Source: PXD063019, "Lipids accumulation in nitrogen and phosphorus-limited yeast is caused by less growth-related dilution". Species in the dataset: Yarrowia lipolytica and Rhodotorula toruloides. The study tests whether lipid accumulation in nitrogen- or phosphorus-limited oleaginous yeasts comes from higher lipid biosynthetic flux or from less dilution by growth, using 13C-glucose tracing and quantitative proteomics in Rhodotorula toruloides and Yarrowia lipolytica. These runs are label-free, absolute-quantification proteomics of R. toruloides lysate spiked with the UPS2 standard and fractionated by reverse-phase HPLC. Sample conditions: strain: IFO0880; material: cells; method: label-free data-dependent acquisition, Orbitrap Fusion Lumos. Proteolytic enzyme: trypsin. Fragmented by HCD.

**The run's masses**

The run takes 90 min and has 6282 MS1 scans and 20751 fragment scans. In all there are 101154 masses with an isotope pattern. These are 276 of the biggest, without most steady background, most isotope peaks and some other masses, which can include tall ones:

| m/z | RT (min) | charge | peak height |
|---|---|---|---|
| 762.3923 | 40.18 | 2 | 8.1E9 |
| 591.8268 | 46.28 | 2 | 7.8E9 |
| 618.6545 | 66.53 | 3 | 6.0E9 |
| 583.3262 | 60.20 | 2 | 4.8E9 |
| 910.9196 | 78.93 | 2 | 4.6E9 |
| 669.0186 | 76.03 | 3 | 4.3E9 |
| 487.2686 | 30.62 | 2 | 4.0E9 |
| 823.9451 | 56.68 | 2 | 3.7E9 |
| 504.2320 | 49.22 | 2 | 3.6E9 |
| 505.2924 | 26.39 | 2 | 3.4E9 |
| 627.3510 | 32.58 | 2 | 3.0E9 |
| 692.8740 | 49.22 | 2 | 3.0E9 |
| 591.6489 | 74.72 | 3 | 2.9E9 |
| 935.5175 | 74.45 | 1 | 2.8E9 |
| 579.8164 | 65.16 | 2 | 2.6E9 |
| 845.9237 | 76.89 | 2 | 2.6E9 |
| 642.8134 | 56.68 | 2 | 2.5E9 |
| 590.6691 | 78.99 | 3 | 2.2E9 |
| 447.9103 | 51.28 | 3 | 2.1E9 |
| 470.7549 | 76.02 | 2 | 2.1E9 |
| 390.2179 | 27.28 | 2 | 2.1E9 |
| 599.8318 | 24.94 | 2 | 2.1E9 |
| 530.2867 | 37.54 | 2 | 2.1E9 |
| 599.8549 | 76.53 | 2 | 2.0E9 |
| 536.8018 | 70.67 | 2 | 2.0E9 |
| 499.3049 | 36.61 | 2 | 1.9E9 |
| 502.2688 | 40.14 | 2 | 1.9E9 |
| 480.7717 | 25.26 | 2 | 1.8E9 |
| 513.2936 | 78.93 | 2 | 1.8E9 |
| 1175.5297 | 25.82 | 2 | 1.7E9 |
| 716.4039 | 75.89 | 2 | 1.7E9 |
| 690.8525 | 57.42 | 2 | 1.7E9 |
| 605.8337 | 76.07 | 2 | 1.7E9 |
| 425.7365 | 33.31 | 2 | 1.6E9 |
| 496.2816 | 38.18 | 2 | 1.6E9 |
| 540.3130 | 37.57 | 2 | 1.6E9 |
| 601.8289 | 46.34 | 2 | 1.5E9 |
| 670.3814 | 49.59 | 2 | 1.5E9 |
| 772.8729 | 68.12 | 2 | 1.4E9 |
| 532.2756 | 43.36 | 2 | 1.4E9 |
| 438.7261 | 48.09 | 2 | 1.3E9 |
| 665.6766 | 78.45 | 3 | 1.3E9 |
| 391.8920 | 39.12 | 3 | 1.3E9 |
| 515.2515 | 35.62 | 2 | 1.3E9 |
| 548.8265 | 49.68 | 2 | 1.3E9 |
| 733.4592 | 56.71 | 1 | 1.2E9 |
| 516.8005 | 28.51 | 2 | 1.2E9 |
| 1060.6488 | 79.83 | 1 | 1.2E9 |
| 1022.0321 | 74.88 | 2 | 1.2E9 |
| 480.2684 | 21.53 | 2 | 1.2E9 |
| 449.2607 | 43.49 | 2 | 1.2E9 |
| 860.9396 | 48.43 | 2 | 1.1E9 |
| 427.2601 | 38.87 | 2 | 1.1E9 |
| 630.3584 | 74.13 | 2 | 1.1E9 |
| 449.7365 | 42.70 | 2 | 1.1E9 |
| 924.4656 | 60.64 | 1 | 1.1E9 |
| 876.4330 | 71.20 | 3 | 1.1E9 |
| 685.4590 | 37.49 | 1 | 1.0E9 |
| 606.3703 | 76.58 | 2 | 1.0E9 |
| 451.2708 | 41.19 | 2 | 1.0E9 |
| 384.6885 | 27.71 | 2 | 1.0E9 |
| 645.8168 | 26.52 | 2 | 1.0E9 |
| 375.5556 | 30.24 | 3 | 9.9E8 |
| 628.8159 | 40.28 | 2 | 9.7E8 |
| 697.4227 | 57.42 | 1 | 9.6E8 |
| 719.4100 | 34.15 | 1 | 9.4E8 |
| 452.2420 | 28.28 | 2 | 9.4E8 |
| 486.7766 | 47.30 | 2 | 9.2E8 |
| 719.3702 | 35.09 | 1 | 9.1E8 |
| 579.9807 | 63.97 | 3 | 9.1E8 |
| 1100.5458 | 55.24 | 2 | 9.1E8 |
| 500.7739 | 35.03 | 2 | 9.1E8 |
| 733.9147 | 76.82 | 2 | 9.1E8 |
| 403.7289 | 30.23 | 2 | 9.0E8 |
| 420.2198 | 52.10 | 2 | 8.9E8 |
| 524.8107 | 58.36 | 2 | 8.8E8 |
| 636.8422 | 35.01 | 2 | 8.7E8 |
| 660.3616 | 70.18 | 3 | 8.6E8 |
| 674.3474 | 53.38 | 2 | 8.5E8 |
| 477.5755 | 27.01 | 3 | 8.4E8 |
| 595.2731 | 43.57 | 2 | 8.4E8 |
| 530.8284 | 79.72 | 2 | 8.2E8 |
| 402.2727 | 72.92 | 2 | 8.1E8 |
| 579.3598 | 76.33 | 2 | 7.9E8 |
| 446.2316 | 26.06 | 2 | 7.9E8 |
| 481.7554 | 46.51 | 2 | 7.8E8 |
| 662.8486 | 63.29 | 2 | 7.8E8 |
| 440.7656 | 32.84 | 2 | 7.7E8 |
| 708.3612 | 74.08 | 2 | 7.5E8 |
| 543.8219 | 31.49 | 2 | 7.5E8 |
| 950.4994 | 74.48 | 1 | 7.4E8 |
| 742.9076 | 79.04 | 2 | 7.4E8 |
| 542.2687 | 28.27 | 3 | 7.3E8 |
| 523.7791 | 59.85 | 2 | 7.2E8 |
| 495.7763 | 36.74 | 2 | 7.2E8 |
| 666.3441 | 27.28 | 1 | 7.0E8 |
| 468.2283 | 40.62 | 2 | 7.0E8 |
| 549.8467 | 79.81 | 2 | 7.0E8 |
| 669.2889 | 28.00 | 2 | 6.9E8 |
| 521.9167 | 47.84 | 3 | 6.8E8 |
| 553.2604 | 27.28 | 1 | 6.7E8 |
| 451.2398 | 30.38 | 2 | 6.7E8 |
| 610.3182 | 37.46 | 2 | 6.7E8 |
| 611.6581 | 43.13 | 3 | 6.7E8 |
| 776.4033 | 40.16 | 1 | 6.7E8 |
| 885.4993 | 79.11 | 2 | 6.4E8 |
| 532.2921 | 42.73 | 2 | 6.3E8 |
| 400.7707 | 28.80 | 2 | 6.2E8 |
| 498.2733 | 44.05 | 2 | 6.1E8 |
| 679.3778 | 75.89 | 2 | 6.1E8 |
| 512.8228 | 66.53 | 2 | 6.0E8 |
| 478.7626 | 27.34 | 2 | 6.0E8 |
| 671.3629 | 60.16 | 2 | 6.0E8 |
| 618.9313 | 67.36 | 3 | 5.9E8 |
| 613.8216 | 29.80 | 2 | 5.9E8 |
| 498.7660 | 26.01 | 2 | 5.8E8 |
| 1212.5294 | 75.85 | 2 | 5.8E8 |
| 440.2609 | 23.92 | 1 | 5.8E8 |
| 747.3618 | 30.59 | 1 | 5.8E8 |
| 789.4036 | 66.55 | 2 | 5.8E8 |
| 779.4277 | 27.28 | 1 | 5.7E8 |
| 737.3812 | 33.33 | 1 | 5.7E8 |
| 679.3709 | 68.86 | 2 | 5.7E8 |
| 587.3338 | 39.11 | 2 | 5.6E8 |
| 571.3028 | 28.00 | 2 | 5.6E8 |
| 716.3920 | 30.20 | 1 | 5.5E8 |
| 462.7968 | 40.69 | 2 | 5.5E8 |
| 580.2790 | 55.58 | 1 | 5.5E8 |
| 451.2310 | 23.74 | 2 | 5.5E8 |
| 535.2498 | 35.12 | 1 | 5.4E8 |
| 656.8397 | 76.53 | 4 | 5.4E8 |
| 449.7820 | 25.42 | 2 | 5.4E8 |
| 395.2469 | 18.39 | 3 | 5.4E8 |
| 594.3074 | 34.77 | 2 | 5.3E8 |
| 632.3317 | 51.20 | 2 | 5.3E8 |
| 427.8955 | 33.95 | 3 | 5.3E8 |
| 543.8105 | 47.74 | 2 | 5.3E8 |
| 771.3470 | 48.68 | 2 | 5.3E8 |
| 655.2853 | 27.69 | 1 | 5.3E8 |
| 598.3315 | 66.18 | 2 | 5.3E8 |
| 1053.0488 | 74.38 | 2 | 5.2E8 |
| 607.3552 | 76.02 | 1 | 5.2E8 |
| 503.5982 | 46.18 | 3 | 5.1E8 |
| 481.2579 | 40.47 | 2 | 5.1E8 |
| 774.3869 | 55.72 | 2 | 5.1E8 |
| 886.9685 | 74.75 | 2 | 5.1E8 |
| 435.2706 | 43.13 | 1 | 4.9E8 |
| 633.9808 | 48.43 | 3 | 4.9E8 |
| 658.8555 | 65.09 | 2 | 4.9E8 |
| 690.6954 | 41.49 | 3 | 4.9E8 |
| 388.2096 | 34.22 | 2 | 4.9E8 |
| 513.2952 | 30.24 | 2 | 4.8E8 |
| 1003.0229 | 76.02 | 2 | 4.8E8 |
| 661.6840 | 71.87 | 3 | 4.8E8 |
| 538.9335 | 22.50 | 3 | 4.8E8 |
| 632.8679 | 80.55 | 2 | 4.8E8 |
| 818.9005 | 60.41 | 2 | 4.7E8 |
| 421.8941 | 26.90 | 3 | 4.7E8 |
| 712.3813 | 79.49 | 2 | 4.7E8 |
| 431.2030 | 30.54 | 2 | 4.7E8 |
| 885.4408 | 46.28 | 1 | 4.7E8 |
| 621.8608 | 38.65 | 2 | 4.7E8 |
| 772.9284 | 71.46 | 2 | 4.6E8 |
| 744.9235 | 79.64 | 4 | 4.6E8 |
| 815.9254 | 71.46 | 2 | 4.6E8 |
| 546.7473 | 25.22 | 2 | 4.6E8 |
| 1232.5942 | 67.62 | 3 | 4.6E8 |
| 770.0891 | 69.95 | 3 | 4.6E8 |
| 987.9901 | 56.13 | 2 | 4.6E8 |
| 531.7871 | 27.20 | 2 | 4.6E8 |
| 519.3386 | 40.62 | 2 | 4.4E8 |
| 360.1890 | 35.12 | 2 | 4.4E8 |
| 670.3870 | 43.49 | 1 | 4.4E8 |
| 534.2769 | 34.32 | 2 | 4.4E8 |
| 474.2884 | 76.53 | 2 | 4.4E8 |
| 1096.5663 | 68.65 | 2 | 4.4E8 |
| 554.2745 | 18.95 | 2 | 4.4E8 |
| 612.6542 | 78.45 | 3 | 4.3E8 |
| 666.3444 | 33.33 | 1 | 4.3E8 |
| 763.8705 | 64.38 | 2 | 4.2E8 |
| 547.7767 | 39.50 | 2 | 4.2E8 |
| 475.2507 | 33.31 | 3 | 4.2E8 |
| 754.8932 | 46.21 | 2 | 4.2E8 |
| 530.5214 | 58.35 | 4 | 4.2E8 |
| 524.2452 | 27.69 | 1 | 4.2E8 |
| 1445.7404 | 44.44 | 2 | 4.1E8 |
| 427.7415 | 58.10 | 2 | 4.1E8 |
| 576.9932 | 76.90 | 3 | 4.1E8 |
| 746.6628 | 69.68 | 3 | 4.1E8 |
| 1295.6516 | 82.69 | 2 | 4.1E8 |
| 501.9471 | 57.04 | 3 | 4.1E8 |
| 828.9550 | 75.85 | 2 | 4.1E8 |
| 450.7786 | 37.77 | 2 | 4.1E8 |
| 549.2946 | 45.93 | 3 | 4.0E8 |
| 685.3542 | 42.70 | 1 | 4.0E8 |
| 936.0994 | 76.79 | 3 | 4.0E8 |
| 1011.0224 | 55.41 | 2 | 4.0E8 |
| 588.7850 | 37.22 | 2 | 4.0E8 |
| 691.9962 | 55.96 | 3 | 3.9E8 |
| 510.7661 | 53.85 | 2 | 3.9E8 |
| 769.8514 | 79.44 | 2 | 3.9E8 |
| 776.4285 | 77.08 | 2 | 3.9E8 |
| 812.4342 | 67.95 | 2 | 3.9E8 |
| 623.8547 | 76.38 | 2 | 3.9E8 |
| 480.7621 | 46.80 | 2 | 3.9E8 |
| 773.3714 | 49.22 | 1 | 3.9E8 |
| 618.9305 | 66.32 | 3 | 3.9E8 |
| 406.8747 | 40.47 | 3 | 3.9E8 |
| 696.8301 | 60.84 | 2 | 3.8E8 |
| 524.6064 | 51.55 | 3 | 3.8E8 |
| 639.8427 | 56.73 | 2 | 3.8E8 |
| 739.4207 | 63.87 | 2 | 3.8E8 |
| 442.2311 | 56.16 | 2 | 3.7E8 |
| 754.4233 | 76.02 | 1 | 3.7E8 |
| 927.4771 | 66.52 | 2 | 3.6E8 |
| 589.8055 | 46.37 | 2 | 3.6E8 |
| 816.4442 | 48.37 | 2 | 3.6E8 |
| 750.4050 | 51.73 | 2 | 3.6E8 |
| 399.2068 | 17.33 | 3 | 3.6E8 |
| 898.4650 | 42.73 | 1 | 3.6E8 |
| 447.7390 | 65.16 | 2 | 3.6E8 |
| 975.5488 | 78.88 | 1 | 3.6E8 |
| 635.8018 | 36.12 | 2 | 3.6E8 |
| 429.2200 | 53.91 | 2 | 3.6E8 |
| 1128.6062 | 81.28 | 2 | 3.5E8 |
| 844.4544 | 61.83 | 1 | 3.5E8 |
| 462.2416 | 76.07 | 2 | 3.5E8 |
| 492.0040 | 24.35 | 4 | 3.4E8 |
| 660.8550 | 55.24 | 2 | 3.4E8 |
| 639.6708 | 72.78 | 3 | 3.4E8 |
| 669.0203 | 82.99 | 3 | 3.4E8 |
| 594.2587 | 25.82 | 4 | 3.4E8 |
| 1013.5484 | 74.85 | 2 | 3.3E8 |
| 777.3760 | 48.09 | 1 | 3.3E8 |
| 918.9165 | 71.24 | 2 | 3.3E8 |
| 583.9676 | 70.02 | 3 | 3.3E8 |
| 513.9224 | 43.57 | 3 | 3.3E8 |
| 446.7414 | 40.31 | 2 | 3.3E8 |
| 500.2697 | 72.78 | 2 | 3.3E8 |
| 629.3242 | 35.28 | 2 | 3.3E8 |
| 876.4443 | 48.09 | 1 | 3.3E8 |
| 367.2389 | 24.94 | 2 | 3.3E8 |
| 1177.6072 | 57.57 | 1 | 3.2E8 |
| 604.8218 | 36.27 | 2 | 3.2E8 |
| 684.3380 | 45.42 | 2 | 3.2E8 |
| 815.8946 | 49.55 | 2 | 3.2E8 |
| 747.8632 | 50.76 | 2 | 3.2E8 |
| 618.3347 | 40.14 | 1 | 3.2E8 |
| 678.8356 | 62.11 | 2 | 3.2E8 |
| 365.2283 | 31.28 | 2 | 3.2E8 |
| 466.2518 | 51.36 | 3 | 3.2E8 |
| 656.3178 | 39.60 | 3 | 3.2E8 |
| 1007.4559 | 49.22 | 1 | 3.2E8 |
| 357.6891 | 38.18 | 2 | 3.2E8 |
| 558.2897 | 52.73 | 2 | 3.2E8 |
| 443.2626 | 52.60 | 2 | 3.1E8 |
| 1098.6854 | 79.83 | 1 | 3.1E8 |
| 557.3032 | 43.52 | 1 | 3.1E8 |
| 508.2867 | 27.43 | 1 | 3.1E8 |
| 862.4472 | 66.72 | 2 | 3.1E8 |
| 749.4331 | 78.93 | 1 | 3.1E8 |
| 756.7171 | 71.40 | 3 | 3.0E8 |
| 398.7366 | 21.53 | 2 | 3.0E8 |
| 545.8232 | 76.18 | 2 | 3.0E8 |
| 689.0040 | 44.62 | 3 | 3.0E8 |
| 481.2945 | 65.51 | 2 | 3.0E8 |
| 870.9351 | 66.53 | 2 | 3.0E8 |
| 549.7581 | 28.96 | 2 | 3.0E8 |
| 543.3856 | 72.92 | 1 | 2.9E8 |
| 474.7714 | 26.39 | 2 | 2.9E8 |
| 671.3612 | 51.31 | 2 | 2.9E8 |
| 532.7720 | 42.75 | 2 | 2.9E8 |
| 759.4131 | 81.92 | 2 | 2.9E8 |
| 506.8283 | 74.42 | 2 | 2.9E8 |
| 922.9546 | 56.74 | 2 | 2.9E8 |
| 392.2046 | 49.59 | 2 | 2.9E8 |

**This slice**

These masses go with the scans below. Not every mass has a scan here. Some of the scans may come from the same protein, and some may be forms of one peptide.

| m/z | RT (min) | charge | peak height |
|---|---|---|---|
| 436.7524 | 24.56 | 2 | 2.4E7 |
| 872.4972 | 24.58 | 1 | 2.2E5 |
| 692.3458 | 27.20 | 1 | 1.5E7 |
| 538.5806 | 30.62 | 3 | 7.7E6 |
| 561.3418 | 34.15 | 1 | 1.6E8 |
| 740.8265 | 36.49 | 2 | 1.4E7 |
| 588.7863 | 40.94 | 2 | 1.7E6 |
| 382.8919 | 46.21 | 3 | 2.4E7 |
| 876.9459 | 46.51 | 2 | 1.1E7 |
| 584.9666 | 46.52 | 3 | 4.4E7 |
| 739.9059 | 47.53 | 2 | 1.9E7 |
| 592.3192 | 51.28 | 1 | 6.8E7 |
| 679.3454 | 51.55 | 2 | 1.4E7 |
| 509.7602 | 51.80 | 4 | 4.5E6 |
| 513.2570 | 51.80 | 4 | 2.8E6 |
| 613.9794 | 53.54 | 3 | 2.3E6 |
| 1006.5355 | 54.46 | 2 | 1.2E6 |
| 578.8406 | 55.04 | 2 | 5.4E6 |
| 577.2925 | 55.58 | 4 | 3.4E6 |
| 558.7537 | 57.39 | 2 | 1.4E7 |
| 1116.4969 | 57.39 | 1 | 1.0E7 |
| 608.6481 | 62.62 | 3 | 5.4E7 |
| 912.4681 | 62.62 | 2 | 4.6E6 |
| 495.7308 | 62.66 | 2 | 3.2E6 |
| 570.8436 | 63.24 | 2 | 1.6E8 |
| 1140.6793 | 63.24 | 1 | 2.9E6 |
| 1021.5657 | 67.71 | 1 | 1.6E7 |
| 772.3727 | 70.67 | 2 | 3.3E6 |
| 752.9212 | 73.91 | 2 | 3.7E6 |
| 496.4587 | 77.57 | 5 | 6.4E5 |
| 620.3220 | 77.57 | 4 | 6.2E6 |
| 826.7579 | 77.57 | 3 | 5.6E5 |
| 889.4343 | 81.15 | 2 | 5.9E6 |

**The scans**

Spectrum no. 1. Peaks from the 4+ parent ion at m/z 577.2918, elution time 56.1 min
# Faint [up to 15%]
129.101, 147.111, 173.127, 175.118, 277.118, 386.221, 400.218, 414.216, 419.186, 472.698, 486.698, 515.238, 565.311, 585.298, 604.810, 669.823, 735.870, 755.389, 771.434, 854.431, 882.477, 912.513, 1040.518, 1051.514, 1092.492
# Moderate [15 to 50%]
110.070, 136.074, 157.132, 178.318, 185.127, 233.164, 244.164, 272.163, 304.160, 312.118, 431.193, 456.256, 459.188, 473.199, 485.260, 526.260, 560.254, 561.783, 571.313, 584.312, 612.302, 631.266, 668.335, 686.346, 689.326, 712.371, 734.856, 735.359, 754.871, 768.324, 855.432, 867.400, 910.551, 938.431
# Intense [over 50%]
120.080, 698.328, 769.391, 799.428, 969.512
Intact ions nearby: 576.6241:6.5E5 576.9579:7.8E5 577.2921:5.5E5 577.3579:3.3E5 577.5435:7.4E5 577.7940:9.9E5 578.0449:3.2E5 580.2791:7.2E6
Annotated peaks: no assignments
Likeliest peptide: no reliable match

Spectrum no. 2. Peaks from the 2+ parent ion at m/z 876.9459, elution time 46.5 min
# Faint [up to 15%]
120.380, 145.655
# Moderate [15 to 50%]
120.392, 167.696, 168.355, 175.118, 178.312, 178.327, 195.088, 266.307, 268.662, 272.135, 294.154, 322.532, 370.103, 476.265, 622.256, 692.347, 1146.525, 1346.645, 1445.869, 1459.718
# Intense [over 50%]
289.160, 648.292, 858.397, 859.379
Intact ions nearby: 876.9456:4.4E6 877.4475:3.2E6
Annotated peaks: 175.118 -> y1, 195.088 -> b2, 272.135 -> y2-NH3, 289.160 -> y2, 294.154 -> b3, 476.265 -> b5-H2O, 648.292 -> y5, 858.397 -> y7-H2O, 859.379 -> y7-NH3, 1146.525 -> y11, 1346.645 -> y13, 1459.718 -> y14
Likeliest peptide: GHVISLGGGVVETEENR
How sure: 90%
Lower-ranked matches: none found

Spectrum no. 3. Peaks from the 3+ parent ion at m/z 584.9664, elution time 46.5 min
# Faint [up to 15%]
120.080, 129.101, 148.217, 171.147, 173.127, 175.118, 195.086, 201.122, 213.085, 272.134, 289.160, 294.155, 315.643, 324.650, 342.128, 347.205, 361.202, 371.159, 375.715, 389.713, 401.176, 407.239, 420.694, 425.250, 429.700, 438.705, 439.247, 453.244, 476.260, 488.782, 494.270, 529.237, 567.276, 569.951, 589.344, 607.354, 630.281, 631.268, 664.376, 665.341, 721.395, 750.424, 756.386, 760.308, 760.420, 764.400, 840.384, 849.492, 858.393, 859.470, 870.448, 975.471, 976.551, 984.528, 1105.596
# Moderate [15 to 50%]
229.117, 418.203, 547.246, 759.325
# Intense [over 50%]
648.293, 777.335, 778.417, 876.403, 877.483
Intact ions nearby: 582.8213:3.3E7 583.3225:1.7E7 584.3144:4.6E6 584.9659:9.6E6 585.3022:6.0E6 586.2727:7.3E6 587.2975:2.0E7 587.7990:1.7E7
Same neutral mass as scan 2, in a different charge state and at about the same time. Recurring here: that scan's b2, b3, y1, y2 and y5.
Annotated peaks: 173.127 -> int. IS-CO, 175.118 -> y1, 195.086 -> b2, 201.122 -> int. IS, 229.117 -> int. VE, 272.134 -> y2-NH3, 289.160 -> y2, 294.155 -> b3, 315.643 -> y5-H2O++, 324.650 -> y5++, 361.202 -> b8++, 389.713 -> b9++, 401.176 -> y3-NH3, 407.239 -> b4, 418.203 -> y3, 429.700 -> y7-H2O++, 438.705 -> y7++, 439.247 -> b10++, 476.260 -> b5-H2O, 488.782 -> b11++, 494.270 -> b5, 529.237 -> y4-H2O, 547.246 -> y4, 589.344 -> b6-H2O, 607.354 -> b6, 630.281 -> y5-H2O, 631.268 -> y5-NH3, 648.293 -> y5, 664.376 -> b7, 721.395 -> b8, 750.424 -> a9, 759.325 -> y6-H2O, 760.308 -> y6-NH3, 777.335 -> y6, 778.417 -> b9, 849.492 -> a10, 858.393 -> y7-H2O, 859.470 -> b10-H2O, 876.403 -> y7, 877.483 -> b10, 975.471 -> y8, 976.551 -> b11, 1105.596 -> b12
Likeliest peptide: GHVISLGGGVVETEENR
How sure: 99%
Lower-ranked matches: none found

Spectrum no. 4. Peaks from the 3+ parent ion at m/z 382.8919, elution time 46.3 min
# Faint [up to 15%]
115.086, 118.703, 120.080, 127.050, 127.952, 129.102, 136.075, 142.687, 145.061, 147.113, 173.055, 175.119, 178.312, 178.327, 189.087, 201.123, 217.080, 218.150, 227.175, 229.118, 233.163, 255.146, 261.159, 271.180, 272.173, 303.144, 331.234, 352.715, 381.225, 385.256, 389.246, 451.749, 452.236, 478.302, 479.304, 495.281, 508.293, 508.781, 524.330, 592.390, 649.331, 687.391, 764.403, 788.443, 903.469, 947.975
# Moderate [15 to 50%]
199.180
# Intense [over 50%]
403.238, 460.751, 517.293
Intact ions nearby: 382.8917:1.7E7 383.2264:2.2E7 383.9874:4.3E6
Annotated peaks: 136.075 -> Y immonium, 175.119 -> y1, 189.087 -> int. DT-CO, 199.180 -> a2, 201.123 -> int. LD-CO, 217.080 -> int. DT, 227.175 -> b2, 229.118 -> int. LD, 255.146 -> y2-NH3, 271.180 -> y4++, 272.173 -> y2, 352.715 -> y5++, 385.256 -> y3, 403.238 -> y6++, 451.749 -> y7-H2O++, 452.236 -> y7-NH3++, 460.751 -> y7++, 508.293 -> y8-H2O++, 508.781 -> y8-NH3++, 517.293 -> y8++, 524.330 -> y4-NH3, 687.391 -> y5-NH3, 788.443 -> y6-NH3, 903.469 -> y7-NH3
Likeliest peptide: LLDTYRIPR
How sure: 99%
Lower-ranked matches: none found

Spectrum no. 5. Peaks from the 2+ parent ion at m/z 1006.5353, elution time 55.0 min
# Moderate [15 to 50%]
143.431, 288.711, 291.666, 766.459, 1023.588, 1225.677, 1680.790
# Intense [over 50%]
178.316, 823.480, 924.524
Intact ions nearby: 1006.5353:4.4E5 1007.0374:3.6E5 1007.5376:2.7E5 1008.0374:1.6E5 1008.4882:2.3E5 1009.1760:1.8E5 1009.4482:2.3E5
Annotated peaks: 766.459 -> y7, 823.480 -> y8, 924.524 -> y9, 1023.588 -> y10, 1225.677 -> y12
Likeliest peptide: VVQTETETTVTGPPVGQLR
How sure: 90%
Lower-ranked matches: none found

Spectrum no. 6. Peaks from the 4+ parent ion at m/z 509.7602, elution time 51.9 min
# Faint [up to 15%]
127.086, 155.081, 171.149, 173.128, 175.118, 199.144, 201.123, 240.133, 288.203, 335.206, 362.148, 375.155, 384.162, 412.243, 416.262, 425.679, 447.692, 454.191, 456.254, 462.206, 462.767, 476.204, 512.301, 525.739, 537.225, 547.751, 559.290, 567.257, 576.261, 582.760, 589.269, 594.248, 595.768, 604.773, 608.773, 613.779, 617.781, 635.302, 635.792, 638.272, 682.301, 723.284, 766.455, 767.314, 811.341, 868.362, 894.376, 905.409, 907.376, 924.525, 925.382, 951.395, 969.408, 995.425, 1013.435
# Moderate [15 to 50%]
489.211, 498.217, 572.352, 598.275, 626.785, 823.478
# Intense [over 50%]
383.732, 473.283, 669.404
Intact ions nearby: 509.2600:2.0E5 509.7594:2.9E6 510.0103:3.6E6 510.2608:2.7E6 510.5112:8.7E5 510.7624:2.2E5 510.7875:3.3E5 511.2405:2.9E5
Against scan 5, the neutral mass is about 23.96 Da heavier. The peaks in common include scan 5's y7, y8 and y9.
Annotated peaks: 127.086 -> int. GP-CO, 155.081 -> int. GP, 171.149 -> a2, 173.128 -> int. TV-CO, 175.118 -> y1, 199.144 -> b2, 201.123 -> int. TV, 288.203 -> y2, 335.206 -> y6++, 383.732 -> y7++, 412.243 -> y8++, 416.262 -> y3, 456.254 -> y4-NH3, 462.767 -> y9++, 473.283 -> y4, 512.301 -> y10++, 572.352 -> y5, 669.404 -> y6, 682.301 -> b6, 766.455 -> y7, 811.341 -> b7, 823.478 -> y8, 894.376 -> b8-H2O, 924.525 -> y9, 995.425 -> b9-H2O, 1013.435 -> b9
Likeliest peptide: VVQTETETTVTGPPVGQLR, carrying an aluminium ion in place of three protons (+23.958 Da) at an undetermined site
How sure: 90%
Lower-ranked matches: none found

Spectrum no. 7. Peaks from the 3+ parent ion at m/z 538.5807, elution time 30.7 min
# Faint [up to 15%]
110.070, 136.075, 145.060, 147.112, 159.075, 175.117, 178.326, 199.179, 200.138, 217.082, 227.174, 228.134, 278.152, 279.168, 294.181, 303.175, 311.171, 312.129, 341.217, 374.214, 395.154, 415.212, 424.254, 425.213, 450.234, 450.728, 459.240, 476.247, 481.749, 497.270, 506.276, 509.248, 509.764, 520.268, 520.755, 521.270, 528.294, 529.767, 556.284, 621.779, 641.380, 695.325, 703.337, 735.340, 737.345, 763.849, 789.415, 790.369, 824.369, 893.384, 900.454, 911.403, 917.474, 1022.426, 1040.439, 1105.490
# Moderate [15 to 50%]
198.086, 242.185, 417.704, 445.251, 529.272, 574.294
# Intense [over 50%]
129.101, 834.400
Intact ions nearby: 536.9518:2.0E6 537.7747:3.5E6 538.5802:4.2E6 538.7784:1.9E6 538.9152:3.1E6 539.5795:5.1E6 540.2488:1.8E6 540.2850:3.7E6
Annotated peaks: 110.070 -> H immonium, 145.060 -> b2, 175.117 -> y1, 303.175 -> y2, 374.214 -> y3, 445.251 -> y4, 509.248 -> b5, 556.284 -> y5-H2O, 574.294 -> y5, 621.779 -> y10++, 695.325 -> b6, 703.337 -> y6, 735.340 -> y12++, 763.849 -> y13++, 790.369 -> y7, 824.369 -> b7, 893.384 -> b8-H2O, 911.403 -> b8, 1022.426 -> b9-H2O, 1040.439 -> b9, 1105.490 -> y9
Likeliest peptide: SGNLHWESEEAAQR
How sure: 99%
Lower-ranked matches: none found

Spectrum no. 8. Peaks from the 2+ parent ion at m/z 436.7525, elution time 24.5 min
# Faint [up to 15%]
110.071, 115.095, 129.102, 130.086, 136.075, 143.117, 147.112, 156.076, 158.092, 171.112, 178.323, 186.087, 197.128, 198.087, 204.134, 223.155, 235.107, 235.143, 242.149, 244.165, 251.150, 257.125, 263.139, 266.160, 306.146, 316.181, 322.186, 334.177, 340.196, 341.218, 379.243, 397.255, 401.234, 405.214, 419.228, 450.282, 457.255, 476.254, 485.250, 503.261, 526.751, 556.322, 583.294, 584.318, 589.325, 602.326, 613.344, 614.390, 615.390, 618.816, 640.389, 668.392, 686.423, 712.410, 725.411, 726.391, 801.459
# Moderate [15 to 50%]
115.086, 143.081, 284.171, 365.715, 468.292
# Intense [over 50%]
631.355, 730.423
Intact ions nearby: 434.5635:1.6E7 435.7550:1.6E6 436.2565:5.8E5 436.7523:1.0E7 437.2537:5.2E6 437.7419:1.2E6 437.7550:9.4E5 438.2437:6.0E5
Annotated peaks: 110.071 -> H immonium, 115.086 -> a2, 129.102 -> y1-H2O, 130.086 -> y1-NH3, 136.075 -> Y immonium, 143.081 -> b2, 143.117 -> int. AV-CO, 147.112 -> y1, 171.112 -> int. AV, 223.155 -> int. LH-CO, 235.107 -> int. YA, 235.143 -> int. VY-CO, 242.149 -> b3, 251.150 -> int. LH, 263.139 -> int. VY, 266.160 -> y2-H2O, 284.171 -> y2, 316.181 -> y5++, 322.186 -> int. ALH, 334.177 -> int. AVY, 365.715 -> y6++, 379.243 -> y3-H2O, 397.255 -> y3, 401.234 -> y7++, 405.214 -> b4, 450.282 -> y4-H2O, 468.292 -> y4, 476.254 -> b5, 485.250 -> int. YALH, 631.355 -> y5, 726.391 -> b7, 730.423 -> y6, 801.459 -> y7
Likeliest peptide: AAVYALHK
How sure: 99%
Lower-ranked matches: none found

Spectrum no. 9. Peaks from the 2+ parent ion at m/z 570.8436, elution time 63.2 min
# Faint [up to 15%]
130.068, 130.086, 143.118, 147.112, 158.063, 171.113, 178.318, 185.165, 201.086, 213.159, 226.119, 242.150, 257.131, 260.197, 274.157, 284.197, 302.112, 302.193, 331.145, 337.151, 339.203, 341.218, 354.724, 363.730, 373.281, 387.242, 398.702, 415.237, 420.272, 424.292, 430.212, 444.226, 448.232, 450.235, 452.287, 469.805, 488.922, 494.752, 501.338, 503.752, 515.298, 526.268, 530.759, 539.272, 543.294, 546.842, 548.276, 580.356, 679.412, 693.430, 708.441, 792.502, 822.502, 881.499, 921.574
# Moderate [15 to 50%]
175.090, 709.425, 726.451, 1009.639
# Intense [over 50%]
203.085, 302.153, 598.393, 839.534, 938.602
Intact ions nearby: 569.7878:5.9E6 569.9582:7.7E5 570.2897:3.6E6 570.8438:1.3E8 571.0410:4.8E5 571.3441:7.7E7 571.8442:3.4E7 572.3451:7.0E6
Annotated peaks: 130.086 -> y1-NH3, 143.118 -> int. AV-CO, 147.112 -> y1, 171.113 -> int. AV, 175.090 -> a2, 185.165 -> int. VI-CO, 203.085 -> b2, 213.159 -> int. VI, 226.119 -> int. QP, 242.150 -> int. IQ, 260.197 -> y2, 274.157 -> a3, 284.197 -> int. AVI, 302.153 -> b3, 339.203 -> int. IQP, 341.218 -> int. VIQ, 363.730 -> y6++, 373.281 -> y3, 387.242 -> a4, 415.237 -> b4, 420.272 -> y7++, 452.287 -> int. PQLL, 469.805 -> y8++, 501.338 -> y4, 515.298 -> a5, 526.268 -> b5-NH3, 543.294 -> b5, 598.393 -> y5, 709.425 -> y6-NH3, 726.451 -> y6, 822.502 -> y7-NH3, 839.534 -> y7, 881.499 -> b8, 921.574 -> y8-NH3, 938.602 -> y8, 1009.639 -> y9
Likeliest peptide: MAVIQPQLLK
How sure: 99%
Lower-ranked matches: none found

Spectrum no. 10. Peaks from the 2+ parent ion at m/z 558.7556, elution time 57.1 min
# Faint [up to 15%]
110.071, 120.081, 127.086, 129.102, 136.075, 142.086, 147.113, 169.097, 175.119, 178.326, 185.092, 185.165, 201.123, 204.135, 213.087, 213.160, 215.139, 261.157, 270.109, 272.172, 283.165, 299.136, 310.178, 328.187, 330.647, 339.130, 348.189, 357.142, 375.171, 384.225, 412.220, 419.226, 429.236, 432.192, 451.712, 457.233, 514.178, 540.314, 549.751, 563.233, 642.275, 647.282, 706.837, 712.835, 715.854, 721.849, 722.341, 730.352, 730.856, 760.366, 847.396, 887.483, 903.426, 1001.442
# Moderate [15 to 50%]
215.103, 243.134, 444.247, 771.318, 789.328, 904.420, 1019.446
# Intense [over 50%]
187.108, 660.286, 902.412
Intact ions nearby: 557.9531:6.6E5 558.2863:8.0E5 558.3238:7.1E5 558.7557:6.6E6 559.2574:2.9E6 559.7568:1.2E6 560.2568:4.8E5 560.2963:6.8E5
Annotated peaks: 129.102 -> y1-H2O, 147.113 -> y1, 185.165 -> int. VL-CO, 187.108 -> a2, 213.160 -> int. VL, 215.103 -> b2, 215.139 -> int. LE-CO, 243.134 -> int. LE, 310.178 -> b3-H2O, 328.187 -> b3, 330.647 -> y5++, 375.171 -> y2, 429.236 -> a4, 432.192 -> y3, 451.712 -> y7++, 457.233 -> b4, 514.178 -> int. PMGC[+125.0477], 549.751 -> precursor-H2O++, 563.233 -> y4, 660.286 -> y5, 771.318 -> y6-H2O, 789.328 -> y6, 902.412 -> y7
Likeliest peptide: DVLEPMGC[+125.0477]K
How sure: 99%
Lower-ranked matches: none found

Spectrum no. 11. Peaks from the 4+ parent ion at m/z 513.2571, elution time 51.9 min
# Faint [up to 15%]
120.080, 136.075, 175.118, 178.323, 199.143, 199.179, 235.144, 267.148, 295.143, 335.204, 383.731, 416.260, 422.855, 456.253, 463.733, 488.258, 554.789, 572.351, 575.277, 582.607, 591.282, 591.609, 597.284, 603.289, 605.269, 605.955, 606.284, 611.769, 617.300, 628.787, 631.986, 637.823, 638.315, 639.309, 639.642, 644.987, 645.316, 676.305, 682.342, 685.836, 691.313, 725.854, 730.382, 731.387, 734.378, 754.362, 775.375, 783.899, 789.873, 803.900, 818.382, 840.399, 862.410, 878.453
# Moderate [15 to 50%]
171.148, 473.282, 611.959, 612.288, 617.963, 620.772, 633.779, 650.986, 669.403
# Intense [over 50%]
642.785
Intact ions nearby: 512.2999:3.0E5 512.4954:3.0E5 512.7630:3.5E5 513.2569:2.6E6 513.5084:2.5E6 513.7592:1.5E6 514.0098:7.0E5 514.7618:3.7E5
Annotated peaks: 171.148 -> a2, 175.118 -> y1, 199.143 -> b2, 335.204 -> y6++, 383.731 -> y7++, 416.260 -> y3, 456.253 -> y4-NH3, 473.282 -> y4, 572.351 -> y5, 669.403 -> y6, 862.410 -> y16++
Likeliest peptide: VVQTETETTVTGPPVGQLR + a calcium ion in place of two protons (+37.947 Da) (site open)
How sure: 40%
Lower-ranked matches: none found

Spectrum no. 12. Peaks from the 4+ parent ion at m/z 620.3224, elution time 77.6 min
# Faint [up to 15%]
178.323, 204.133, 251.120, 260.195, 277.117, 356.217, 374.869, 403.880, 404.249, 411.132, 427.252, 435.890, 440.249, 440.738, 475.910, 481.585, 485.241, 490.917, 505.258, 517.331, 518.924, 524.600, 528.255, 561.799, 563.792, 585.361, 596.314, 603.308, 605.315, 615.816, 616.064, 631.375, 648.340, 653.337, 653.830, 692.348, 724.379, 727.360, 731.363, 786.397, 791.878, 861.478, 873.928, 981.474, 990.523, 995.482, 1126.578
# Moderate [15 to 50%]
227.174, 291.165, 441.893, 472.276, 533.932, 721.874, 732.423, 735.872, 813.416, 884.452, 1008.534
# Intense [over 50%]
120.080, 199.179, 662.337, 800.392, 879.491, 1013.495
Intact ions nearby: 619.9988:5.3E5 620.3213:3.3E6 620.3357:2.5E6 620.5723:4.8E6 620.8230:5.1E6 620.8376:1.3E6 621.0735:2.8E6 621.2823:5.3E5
Annotated peaks: 120.080 -> F immonium, 199.179 -> int. LI-CO, 204.133 -> y2, 227.174 -> int. LI, 277.117 -> int. FE, 291.165 -> y3, 374.869 -> b8+++, 403.880 -> b9+++, 404.249 -> y4, 440.249 -> y8++, 440.738 -> b6++, 441.893 -> b10+++, 490.917 -> b11+++, 505.258 -> b7++, 517.331 -> y5, 533.932 -> b12+++, 561.799 -> b8++, 596.314 -> b9-H2O++, 605.315 -> b9++, 615.816 -> precursor-H2O++++, 616.064 -> precursor-NH3++++, 631.375 -> y6, 653.337 -> b10-H2O++, 653.830 -> b10-NH3++, 662.337 -> b10++, 692.348 -> b16+++, 727.360 -> b11-NH3++, 732.423 -> y7, 735.872 -> b11++, 791.878 -> b12-NH3++, 800.392 -> b12++, 861.478 -> y8-H2O, 873.928 -> b13++, 879.491 -> y8, 981.474 -> b15++, 990.523 -> y9-H2O, 1008.534 -> y9
Likeliest peptide: RRPWFHELSNFEFTNLISGK
How sure: 99%
Lower-ranked matches: none found

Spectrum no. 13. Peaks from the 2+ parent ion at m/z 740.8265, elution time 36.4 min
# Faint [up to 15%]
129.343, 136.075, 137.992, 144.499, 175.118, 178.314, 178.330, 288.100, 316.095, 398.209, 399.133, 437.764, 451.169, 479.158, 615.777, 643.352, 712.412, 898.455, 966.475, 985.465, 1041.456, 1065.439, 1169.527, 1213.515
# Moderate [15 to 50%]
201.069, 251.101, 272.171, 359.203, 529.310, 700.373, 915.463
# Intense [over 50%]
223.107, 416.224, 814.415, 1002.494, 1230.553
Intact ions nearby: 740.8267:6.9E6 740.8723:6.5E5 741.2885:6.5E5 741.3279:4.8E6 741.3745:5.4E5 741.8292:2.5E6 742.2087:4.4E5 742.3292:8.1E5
Annotated peaks: no assignments
Likeliest peptide: no reliable match

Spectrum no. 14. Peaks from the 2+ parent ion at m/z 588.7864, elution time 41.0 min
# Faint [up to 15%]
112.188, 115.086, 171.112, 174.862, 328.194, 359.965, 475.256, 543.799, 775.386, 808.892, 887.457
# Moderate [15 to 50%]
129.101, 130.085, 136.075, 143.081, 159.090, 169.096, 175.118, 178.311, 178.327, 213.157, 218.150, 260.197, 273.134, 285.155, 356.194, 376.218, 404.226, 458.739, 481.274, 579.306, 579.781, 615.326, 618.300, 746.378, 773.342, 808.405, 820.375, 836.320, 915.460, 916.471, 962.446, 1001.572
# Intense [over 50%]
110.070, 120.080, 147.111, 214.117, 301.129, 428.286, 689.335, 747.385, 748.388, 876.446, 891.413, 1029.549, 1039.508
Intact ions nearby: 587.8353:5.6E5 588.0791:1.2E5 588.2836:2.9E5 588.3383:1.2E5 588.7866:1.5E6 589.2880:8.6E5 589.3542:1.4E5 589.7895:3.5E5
Annotated peaks: no assignments
Likeliest peptide: unassigned

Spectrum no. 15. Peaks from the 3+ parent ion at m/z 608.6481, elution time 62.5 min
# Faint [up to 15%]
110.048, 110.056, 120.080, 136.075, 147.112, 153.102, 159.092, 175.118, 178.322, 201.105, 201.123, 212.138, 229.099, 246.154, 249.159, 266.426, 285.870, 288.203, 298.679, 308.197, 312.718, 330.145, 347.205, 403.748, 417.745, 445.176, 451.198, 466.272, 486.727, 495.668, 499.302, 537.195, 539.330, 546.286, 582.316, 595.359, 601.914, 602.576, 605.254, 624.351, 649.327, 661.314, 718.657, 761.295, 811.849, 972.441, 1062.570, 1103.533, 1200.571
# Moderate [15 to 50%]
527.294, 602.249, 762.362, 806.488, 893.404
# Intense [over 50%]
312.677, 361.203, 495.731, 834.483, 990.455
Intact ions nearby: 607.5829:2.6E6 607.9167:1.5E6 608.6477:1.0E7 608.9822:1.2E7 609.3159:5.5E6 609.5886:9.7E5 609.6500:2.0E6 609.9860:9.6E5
Annotated peaks: 175.118 -> y1, 201.105 -> int. PM-CO, 229.099 -> int. PM, 288.203 -> y2, 308.197 -> int. LPP, 312.677 -> b6++, 361.203 -> b7++, 417.745 -> b8++, 445.176 -> int. PMTD, 466.272 -> b9++, 486.727 -> y8-H2O++, 495.731 -> y8++, 499.302 -> a5, 527.294 -> b5, 546.286 -> y4, 582.316 -> b11++, 624.351 -> b6, 649.327 -> y11++, 661.314 -> y5, 762.362 -> y6, 806.488 -> a8, 834.483 -> b8, 893.404 -> y7, 972.441 -> y8-H2O, 990.455 -> y8, 1062.570 -> b10, 1103.533 -> y9
Likeliest peptide: AREGLPPLPMTDEEIR
How sure: 99%
Lower-ranked matches: none found

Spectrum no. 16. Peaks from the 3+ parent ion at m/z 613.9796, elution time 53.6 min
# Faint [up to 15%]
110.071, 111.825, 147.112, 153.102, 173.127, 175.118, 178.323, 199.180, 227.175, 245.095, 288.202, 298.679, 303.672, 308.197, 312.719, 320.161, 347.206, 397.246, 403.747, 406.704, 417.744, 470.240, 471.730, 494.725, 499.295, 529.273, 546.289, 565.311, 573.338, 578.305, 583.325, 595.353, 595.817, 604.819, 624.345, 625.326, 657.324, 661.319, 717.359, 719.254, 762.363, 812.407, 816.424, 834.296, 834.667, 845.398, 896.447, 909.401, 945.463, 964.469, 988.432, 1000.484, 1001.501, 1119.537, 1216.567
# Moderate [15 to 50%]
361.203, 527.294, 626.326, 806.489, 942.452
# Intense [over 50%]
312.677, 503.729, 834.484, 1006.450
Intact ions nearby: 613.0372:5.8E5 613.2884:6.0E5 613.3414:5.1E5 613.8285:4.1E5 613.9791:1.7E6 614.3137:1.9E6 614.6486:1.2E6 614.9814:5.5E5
Relative to scan 15, this peptide measures about 15.99 Da heavier. The peaks in common include that scan's b7++, b8, b8++, y1, y2, y4, y5 and y6. Shifted by that mass, divided by the ion's charge: scan 15's y7 to 909.401, y8 to 1006.450, y8++ to 503.729, y9 to 1119.537, y11++ to 657.324.
Annotated peaks: 175.118 -> y1, 245.095 -> int. PM[+15.9949], 288.202 -> y2, 303.672 -> b6-H2O++, 308.197 -> int. LPP, 312.677 -> b6++, 361.203 -> b7++, 417.744 -> b8++, 471.730 -> y8-CH4SO++, 494.725 -> y8-H2O++, 499.295 -> a5, 503.729 -> y8++, 527.294 -> b5, 546.289 -> y4, 624.345 -> b6, 625.326 -> y11-CH4SO++, 657.324 -> y11++, 661.319 -> y5, 719.254 -> int. PM[+15.9949]TDEE, 762.363 -> y6, 806.489 -> a8, 834.484 -> b8, 845.398 -> y7-CH4SO, 909.401 -> y7, 942.452 -> y8-CH4SO, 988.432 -> y8-H2O, 1006.450 -> y8, 1119.537 -> y9
Likeliest peptide: AREGLPPLPM[+15.9949]TDEEIR
How sure: 99%
Lower-ranked matches: none found

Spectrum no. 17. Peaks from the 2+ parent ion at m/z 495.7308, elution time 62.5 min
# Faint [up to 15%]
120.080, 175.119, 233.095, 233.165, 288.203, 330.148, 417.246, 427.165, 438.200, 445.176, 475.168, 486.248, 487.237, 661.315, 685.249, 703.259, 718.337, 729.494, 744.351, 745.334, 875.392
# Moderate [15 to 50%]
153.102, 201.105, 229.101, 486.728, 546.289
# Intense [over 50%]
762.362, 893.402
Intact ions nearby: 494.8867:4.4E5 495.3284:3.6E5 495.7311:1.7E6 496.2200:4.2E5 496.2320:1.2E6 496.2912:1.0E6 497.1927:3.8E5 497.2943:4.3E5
Against scan 15, this peptide measures about 833.48 Da lighter. Shared peaks include that scan's y1, y2, y4, y5, y6 and y7. Moved by the same mass: scan 15's b10 to 229.101 (b2 here).
Annotated peaks: 175.119 -> y1, 201.105 -> a2, 229.101 -> b2, 233.095 -> int. MT, 288.203 -> y2, 330.148 -> b3, 417.246 -> y3, 427.165 -> b4-H2O, 438.200 -> y7-H2O++, 445.176 -> b4, 475.168 -> int. TDEE, 486.728 -> precursor-H2O++, 546.289 -> y4, 661.315 -> y5, 685.249 -> b6-H2O, 703.259 -> b6, 744.351 -> y6-H2O, 745.334 -> y6-NH3, 762.362 -> y6, 875.392 -> y7-H2O, 893.402 -> y7
Likeliest peptide: PMTDEEIR
How sure: 99%
Lower-ranked matches: none found

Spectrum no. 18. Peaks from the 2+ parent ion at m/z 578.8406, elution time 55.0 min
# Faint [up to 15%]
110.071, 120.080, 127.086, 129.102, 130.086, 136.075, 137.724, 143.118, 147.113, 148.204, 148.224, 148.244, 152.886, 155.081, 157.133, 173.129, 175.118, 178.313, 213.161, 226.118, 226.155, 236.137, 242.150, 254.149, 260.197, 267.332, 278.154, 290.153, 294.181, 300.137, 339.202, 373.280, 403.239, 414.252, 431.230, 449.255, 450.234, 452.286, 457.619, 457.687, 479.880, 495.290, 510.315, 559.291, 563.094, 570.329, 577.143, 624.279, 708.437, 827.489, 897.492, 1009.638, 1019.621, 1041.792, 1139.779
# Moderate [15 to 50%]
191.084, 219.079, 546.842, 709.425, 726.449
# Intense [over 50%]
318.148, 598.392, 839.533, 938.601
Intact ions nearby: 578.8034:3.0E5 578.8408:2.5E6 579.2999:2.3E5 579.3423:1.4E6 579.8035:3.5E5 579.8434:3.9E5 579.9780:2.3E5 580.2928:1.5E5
Compared with scan 9, the neutral mass is about 15.99 Da heavier. Shared peaks include scan 9's y1, y2, y3, y5, y6, y7, y8 and y9. Shifted by that mass: scan 9's b2 to 219.079, b3 to 318.148, b4 to 431.230, b5 to 559.291, b8 to 897.492.
Annotated peaks: 129.102 -> y1-H2O, 130.086 -> y1-NH3, 147.113 -> y1, 155.081 -> b2-CH4SO, 191.084 -> a2, 213.161 -> int. VI, 219.079 -> b2, 226.118 -> int. QP, 242.150 -> int. IQ, 254.149 -> b3-CH4SO, 260.197 -> y2, 290.153 -> a3, 300.137 -> b3-H2O, 318.148 -> b3, 339.202 -> int. IQP, 373.280 -> y3, 403.239 -> a4, 431.230 -> b4, 452.286 -> int. PQLL, 495.290 -> b5-CH4SO, 546.842 -> precursor-CH4SO++, 559.291 -> b5, 570.329 -> precursor-NH3++, 598.392 -> y5, 709.425 -> y6-NH3, 726.449 -> y6, 839.533 -> y7, 897.492 -> b8, 938.601 -> y8, 1009.638 -> y9
Likeliest peptide: M[+15.9949]AVIQPQLLK
How sure: 99%
Lower-ranked matches: none found

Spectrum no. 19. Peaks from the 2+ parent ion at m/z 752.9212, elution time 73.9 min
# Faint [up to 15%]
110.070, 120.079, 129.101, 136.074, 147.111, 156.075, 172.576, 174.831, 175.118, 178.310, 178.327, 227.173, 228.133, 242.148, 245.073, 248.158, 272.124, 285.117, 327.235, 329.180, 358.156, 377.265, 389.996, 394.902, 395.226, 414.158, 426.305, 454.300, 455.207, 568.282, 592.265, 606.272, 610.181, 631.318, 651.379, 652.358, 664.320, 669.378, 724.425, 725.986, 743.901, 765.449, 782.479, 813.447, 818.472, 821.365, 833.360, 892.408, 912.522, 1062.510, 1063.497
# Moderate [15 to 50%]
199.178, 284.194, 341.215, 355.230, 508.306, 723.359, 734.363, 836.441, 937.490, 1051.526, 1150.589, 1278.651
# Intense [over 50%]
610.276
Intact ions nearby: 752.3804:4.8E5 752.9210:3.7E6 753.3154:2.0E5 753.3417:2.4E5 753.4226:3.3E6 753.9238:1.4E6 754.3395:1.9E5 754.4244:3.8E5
Annotated peaks: 110.070 -> H immonium, 156.075 -> y1, 199.178 -> a2, 227.173 -> b2, 228.133 -> int. GAV, 242.148 -> int. IGA, 284.194 -> b3, 285.117 -> y2, 327.235 -> a4, 329.180 -> int. NTI, 341.215 -> int. IGAV, 355.230 -> b4, 358.156 -> int. VEE, 414.158 -> y3, 426.305 -> a5, 454.300 -> b5, 455.207 -> int. PVEE, 592.265 -> y5-H2O, 610.276 -> y5, 631.318 -> y12-NH3++, 651.379 -> b7-H2O, 652.358 -> b7-NH3, 669.378 -> b7, 723.359 -> y6, 743.901 -> precursor-H2O++, 765.449 -> b8-NH3, 836.441 -> y7, 937.490 -> y8, 1051.526 -> y9, 1150.589 -> y10, 1278.651 -> y12
Likeliest peptide: LIGAVNTIIPVEEH
How sure: 99%
Lower-ranked matches: none found

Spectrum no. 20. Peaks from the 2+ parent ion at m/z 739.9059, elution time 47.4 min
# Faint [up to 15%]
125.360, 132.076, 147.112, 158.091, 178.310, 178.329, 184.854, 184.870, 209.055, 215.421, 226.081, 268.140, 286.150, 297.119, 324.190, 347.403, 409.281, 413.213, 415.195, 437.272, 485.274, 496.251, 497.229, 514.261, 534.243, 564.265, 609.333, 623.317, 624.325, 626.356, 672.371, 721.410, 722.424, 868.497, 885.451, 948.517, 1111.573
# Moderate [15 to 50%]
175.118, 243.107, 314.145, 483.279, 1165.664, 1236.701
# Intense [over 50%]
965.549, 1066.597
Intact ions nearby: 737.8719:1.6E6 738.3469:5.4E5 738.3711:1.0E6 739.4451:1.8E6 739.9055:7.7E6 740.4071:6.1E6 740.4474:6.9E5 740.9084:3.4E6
Annotated peaks: 158.091 -> y1-NH3, 175.118 -> y1, 226.081 -> b2-NH3, 243.107 -> b2, 286.150 -> a3, 297.119 -> b3-NH3, 314.145 -> b3, 413.213 -> b4, 483.279 -> y10++, 496.251 -> b5-H2O, 497.229 -> b5-NH3, 514.261 -> b5, 672.371 -> y7, 868.497 -> y9, 948.517 -> y10-NH3, 965.549 -> y10, 1066.597 -> y11, 1165.664 -> y12, 1236.701 -> y13
Likeliest peptide: NQAVTPPVAAANGLR
How sure: 99%
Lower-ranked matches: none found

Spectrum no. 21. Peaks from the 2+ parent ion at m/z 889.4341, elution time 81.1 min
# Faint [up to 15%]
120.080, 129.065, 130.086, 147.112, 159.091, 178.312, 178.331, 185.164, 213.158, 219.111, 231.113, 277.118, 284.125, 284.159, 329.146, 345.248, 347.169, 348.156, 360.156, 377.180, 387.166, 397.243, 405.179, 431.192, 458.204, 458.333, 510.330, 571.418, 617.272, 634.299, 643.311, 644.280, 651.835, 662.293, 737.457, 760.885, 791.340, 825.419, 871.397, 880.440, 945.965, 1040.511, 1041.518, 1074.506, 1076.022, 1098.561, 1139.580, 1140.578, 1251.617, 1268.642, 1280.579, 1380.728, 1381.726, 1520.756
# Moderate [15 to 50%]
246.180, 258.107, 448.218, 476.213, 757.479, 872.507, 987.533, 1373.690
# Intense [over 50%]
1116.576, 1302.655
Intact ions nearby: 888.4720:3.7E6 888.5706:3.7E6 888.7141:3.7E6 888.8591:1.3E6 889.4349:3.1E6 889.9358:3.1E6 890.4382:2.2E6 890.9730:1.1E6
Annotated peaks: 120.080 -> F immonium, 129.065 -> b2, 130.086 -> y1-NH3, 147.112 -> y1, 159.091 -> W immonium, 185.164 -> int. LV-CO, 213.158 -> int. LV, 219.111 -> int. FA, 246.180 -> y2, 258.107 -> b3, 277.118 -> int. EF, 345.248 -> y3, 348.156 -> int. AEF, 377.180 -> a4, 387.166 -> b4-H2O, 405.179 -> b4, 448.218 -> a5, 458.204 -> b5-H2O, 458.333 -> y4, 476.213 -> b5, 571.418 -> y5, 634.299 -> a6, 643.311 -> y11-NH3++, 644.280 -> b6-H2O, 651.835 -> y11++, 662.293 -> b6, 757.479 -> y7, 760.885 -> y13++, 791.340 -> b7, 872.507 -> y8, 987.533 -> y9, 1098.561 -> y10-H2O, 1116.576 -> y10, 1302.655 -> y11, 1373.690 -> y12, 1520.756 -> y13
Likeliest peptide: GAEFAWEDN[+0.9840]GELLVVK
How sure: 99%
Lower-ranked matches: none found

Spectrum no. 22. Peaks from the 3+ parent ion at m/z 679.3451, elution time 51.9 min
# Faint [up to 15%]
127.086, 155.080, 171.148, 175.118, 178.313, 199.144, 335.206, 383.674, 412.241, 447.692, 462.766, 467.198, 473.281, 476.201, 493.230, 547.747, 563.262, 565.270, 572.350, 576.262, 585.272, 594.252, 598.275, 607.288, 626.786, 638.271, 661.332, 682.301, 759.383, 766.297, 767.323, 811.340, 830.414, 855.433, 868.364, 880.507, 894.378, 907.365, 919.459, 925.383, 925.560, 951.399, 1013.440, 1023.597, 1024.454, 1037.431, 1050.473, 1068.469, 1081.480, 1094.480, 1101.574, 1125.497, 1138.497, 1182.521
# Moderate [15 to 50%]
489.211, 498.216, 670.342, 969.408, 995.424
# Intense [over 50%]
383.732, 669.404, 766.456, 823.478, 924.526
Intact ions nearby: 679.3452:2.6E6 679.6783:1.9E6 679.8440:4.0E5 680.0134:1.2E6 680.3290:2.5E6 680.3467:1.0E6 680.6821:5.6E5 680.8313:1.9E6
Same neutral mass as scan 6, at another charge and at about the same time. A modification may sit on another residue here, which would move the fragments between the two sites. The peaks in common include that scan's y6, y6++, y7, y7++, y8, y8++, y9 and y9++.
Annotated peaks: 127.086 -> int. GP-CO, 155.080 -> int. GP, 171.148 -> a2, 175.118 -> y1, 199.144 -> b2, 335.206 -> y6++, 383.732 -> y7++, 412.241 -> y8++, 462.766 -> y9++, 473.281 -> y4, 572.350 -> y5, 669.404 -> y6, 766.456 -> y7, 811.340 -> b7, 823.478 -> y8, 894.378 -> b8-H2O, 924.526 -> y9, 995.424 -> b9-H2O, 1013.440 -> b9, 1023.597 -> y10
Likeliest peptide: VVQTETETTVTGPPVGQLR plus an aluminium ion in place of three protons (+23.958 Da), site not determined
How sure: 90%
Lower-ranked matches: none found

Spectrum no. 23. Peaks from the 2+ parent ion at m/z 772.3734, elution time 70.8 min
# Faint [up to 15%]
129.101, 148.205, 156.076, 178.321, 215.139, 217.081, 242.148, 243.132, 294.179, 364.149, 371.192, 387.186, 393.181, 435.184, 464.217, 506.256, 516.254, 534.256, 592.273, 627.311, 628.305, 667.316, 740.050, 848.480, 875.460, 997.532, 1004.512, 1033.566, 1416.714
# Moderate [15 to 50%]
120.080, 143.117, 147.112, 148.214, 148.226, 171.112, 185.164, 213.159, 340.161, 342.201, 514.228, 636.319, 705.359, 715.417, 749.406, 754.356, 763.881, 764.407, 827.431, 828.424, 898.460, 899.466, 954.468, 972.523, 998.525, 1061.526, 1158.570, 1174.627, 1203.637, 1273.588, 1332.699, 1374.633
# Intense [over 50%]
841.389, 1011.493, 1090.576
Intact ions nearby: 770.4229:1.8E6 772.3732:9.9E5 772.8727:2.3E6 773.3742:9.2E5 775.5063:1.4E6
Annotated peaks: 156.076 -> y1, 340.161 -> y3, 514.228 -> y5, 627.311 -> y6, 827.431 -> y8, 898.460 -> y9, 997.532 -> y10
Likeliest peptide: ATMDQVASLLSSPSH
How sure: 90%
Lower-ranked matches: none found

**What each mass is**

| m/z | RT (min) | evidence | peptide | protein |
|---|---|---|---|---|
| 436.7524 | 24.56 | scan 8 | AAVYALHK | Pentafunctional AROM polypeptide (A0A0K3CEP5) |
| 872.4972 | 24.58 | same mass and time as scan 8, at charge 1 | AAVYALHK | Pentafunctional AROM polypeptide (A0A0K3CEP5) |
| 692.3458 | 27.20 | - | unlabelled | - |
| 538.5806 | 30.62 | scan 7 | SGNLHWESEEAAQR | Pentafunctional AROM polypeptide (A0A0K3CEP5) |
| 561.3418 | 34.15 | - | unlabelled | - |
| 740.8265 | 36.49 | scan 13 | unlabelled | - |
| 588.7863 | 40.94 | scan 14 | unlabelled | - |
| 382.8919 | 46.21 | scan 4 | LLDTYRIPR | Pentafunctional AROM polypeptide (A0A0K3CEP5) |
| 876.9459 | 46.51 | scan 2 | GHVISLGGGVVETEENR | Pentafunctional AROM polypeptide (A0A0K3CEP5) |
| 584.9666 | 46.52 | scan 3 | GHVISLGGGVVETEENR | Pentafunctional AROM polypeptide (A0A0K3CEP5) |
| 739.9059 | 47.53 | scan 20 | NQAVTPPVAAANGLR | 60Kd inner membrane protein-domain containing protein (A0A0K3CL17) |
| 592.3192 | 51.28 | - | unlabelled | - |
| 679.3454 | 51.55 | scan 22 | VVQTETETTVTGPPVGQLR plus an aluminium ion in place of three protons (+23.958 Da), site not determined | Pentafunctional AROM polypeptide (A0A0K3CEP5) |
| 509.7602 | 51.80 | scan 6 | VVQTETETTVTGPPVGQLR, carrying an aluminium ion in place of three protons (+23.958 Da) at an undetermined site | Pentafunctional AROM polypeptide (A0A0K3CEP5) |
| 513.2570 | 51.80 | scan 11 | VVQTETETTVTGPPVGQLR with a calcium ion in place of two protons (+37.947 Da); the site is not settled (only a guess) | Pentafunctional AROM polypeptide (A0A0K3CEP5), if the peptide is right |
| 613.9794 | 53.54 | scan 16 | AREGLPPLPM[+15.9949]TDEEIR | Eukaryotic translation initiation factor 3 subunit H (A0A0K3C769) |
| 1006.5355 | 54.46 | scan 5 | VVQTETETTVTGPPVGQLR | Pentafunctional AROM polypeptide (A0A0K3CEP5) |
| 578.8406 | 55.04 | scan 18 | M[+15.9949]AVIQPQLLK | 60Kd inner membrane protein-domain containing protein (A0A0K3CL17) |
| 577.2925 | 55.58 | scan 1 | unlabelled | - |
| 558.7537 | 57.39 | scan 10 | DVLEPMGC[+125.0477]K | Pentafunctional AROM polypeptide (A0A0K3CEP5) |
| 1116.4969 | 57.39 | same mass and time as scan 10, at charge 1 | DVLEPMGC[+125.0477]K | Pentafunctional AROM polypeptide (A0A0K3CEP5) |
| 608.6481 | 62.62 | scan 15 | AREGLPPLPMTDEEIR | Eukaryotic translation initiation factor 3 subunit H (A0A0K3C769) |
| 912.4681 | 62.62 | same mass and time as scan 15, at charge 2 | AREGLPPLPMTDEEIR | Eukaryotic translation initiation factor 3 subunit H (A0A0K3C769) |
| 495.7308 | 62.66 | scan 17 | PMTDEEIR | Eukaryotic translation initiation factor 3 subunit H (A0A0K3C769) |
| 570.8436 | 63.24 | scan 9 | MAVIQPQLLK | 60Kd inner membrane protein-domain containing protein (A0A0K3CL17) |
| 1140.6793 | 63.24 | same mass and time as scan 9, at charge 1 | MAVIQPQLLK | 60Kd inner membrane protein-domain containing protein (A0A0K3CL17) |
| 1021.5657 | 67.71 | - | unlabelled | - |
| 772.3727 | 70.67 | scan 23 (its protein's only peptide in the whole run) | ATMDQVASLLSSPSH | RHTO0S02e01508g1_1 (A0A061AFS0) (rests on one peptide) |
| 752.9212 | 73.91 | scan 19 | LIGAVNTIIPVEEH | Pentafunctional AROM polypeptide (A0A0K3CEP5) |
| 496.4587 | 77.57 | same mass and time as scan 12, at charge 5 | RRPWFHELSNFEFTNLISGK | Pentafunctional AROM polypeptide (A0A0K3CEP5) |
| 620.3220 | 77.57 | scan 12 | RRPWFHELSNFEFTNLISGK | Pentafunctional AROM polypeptide (A0A0K3CEP5) |
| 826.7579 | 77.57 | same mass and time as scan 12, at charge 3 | RRPWFHELSNFEFTNLISGK | Pentafunctional AROM polypeptide (A0A0K3CEP5) |
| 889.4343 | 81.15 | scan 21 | GAEFAWEDN[+0.9840]GELLVVK | Pentafunctional AROM polypeptide (A0A0K3CEP5) |

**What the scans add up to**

- Scans 2, 3, 4, 5, 6, 7, 8, 10, 12, 19, 21 and 22: 9 peptides of Pentafunctional AROM polypeptide (FGENESH: predicted gene_5.443, A0A0K3CEP5). These scans cover residues 464-479, 638-646, 697-724, 969-985, 1032-1051, 1240-1253, 1423-1436 and 1482-1489 of its 1635 residues. Scan 11 may belong here too.
- Scans 9, 18 and 20: 2 peptides of 60Kd inner membrane protein-domain containing protein (FGENESH: predicted gene_13.25, A0A0K3CL17). These scans cover residues 226-235 and 463-477 of its 558 residues.
- Scans 15, 16 and 17: 2 peptides of Eukaryotic translation initiation factor 3 subunit H (FGENESH: predicted gene_1.383, A0A0K3C769). These scans cover residues 377-392 of its 445 residues.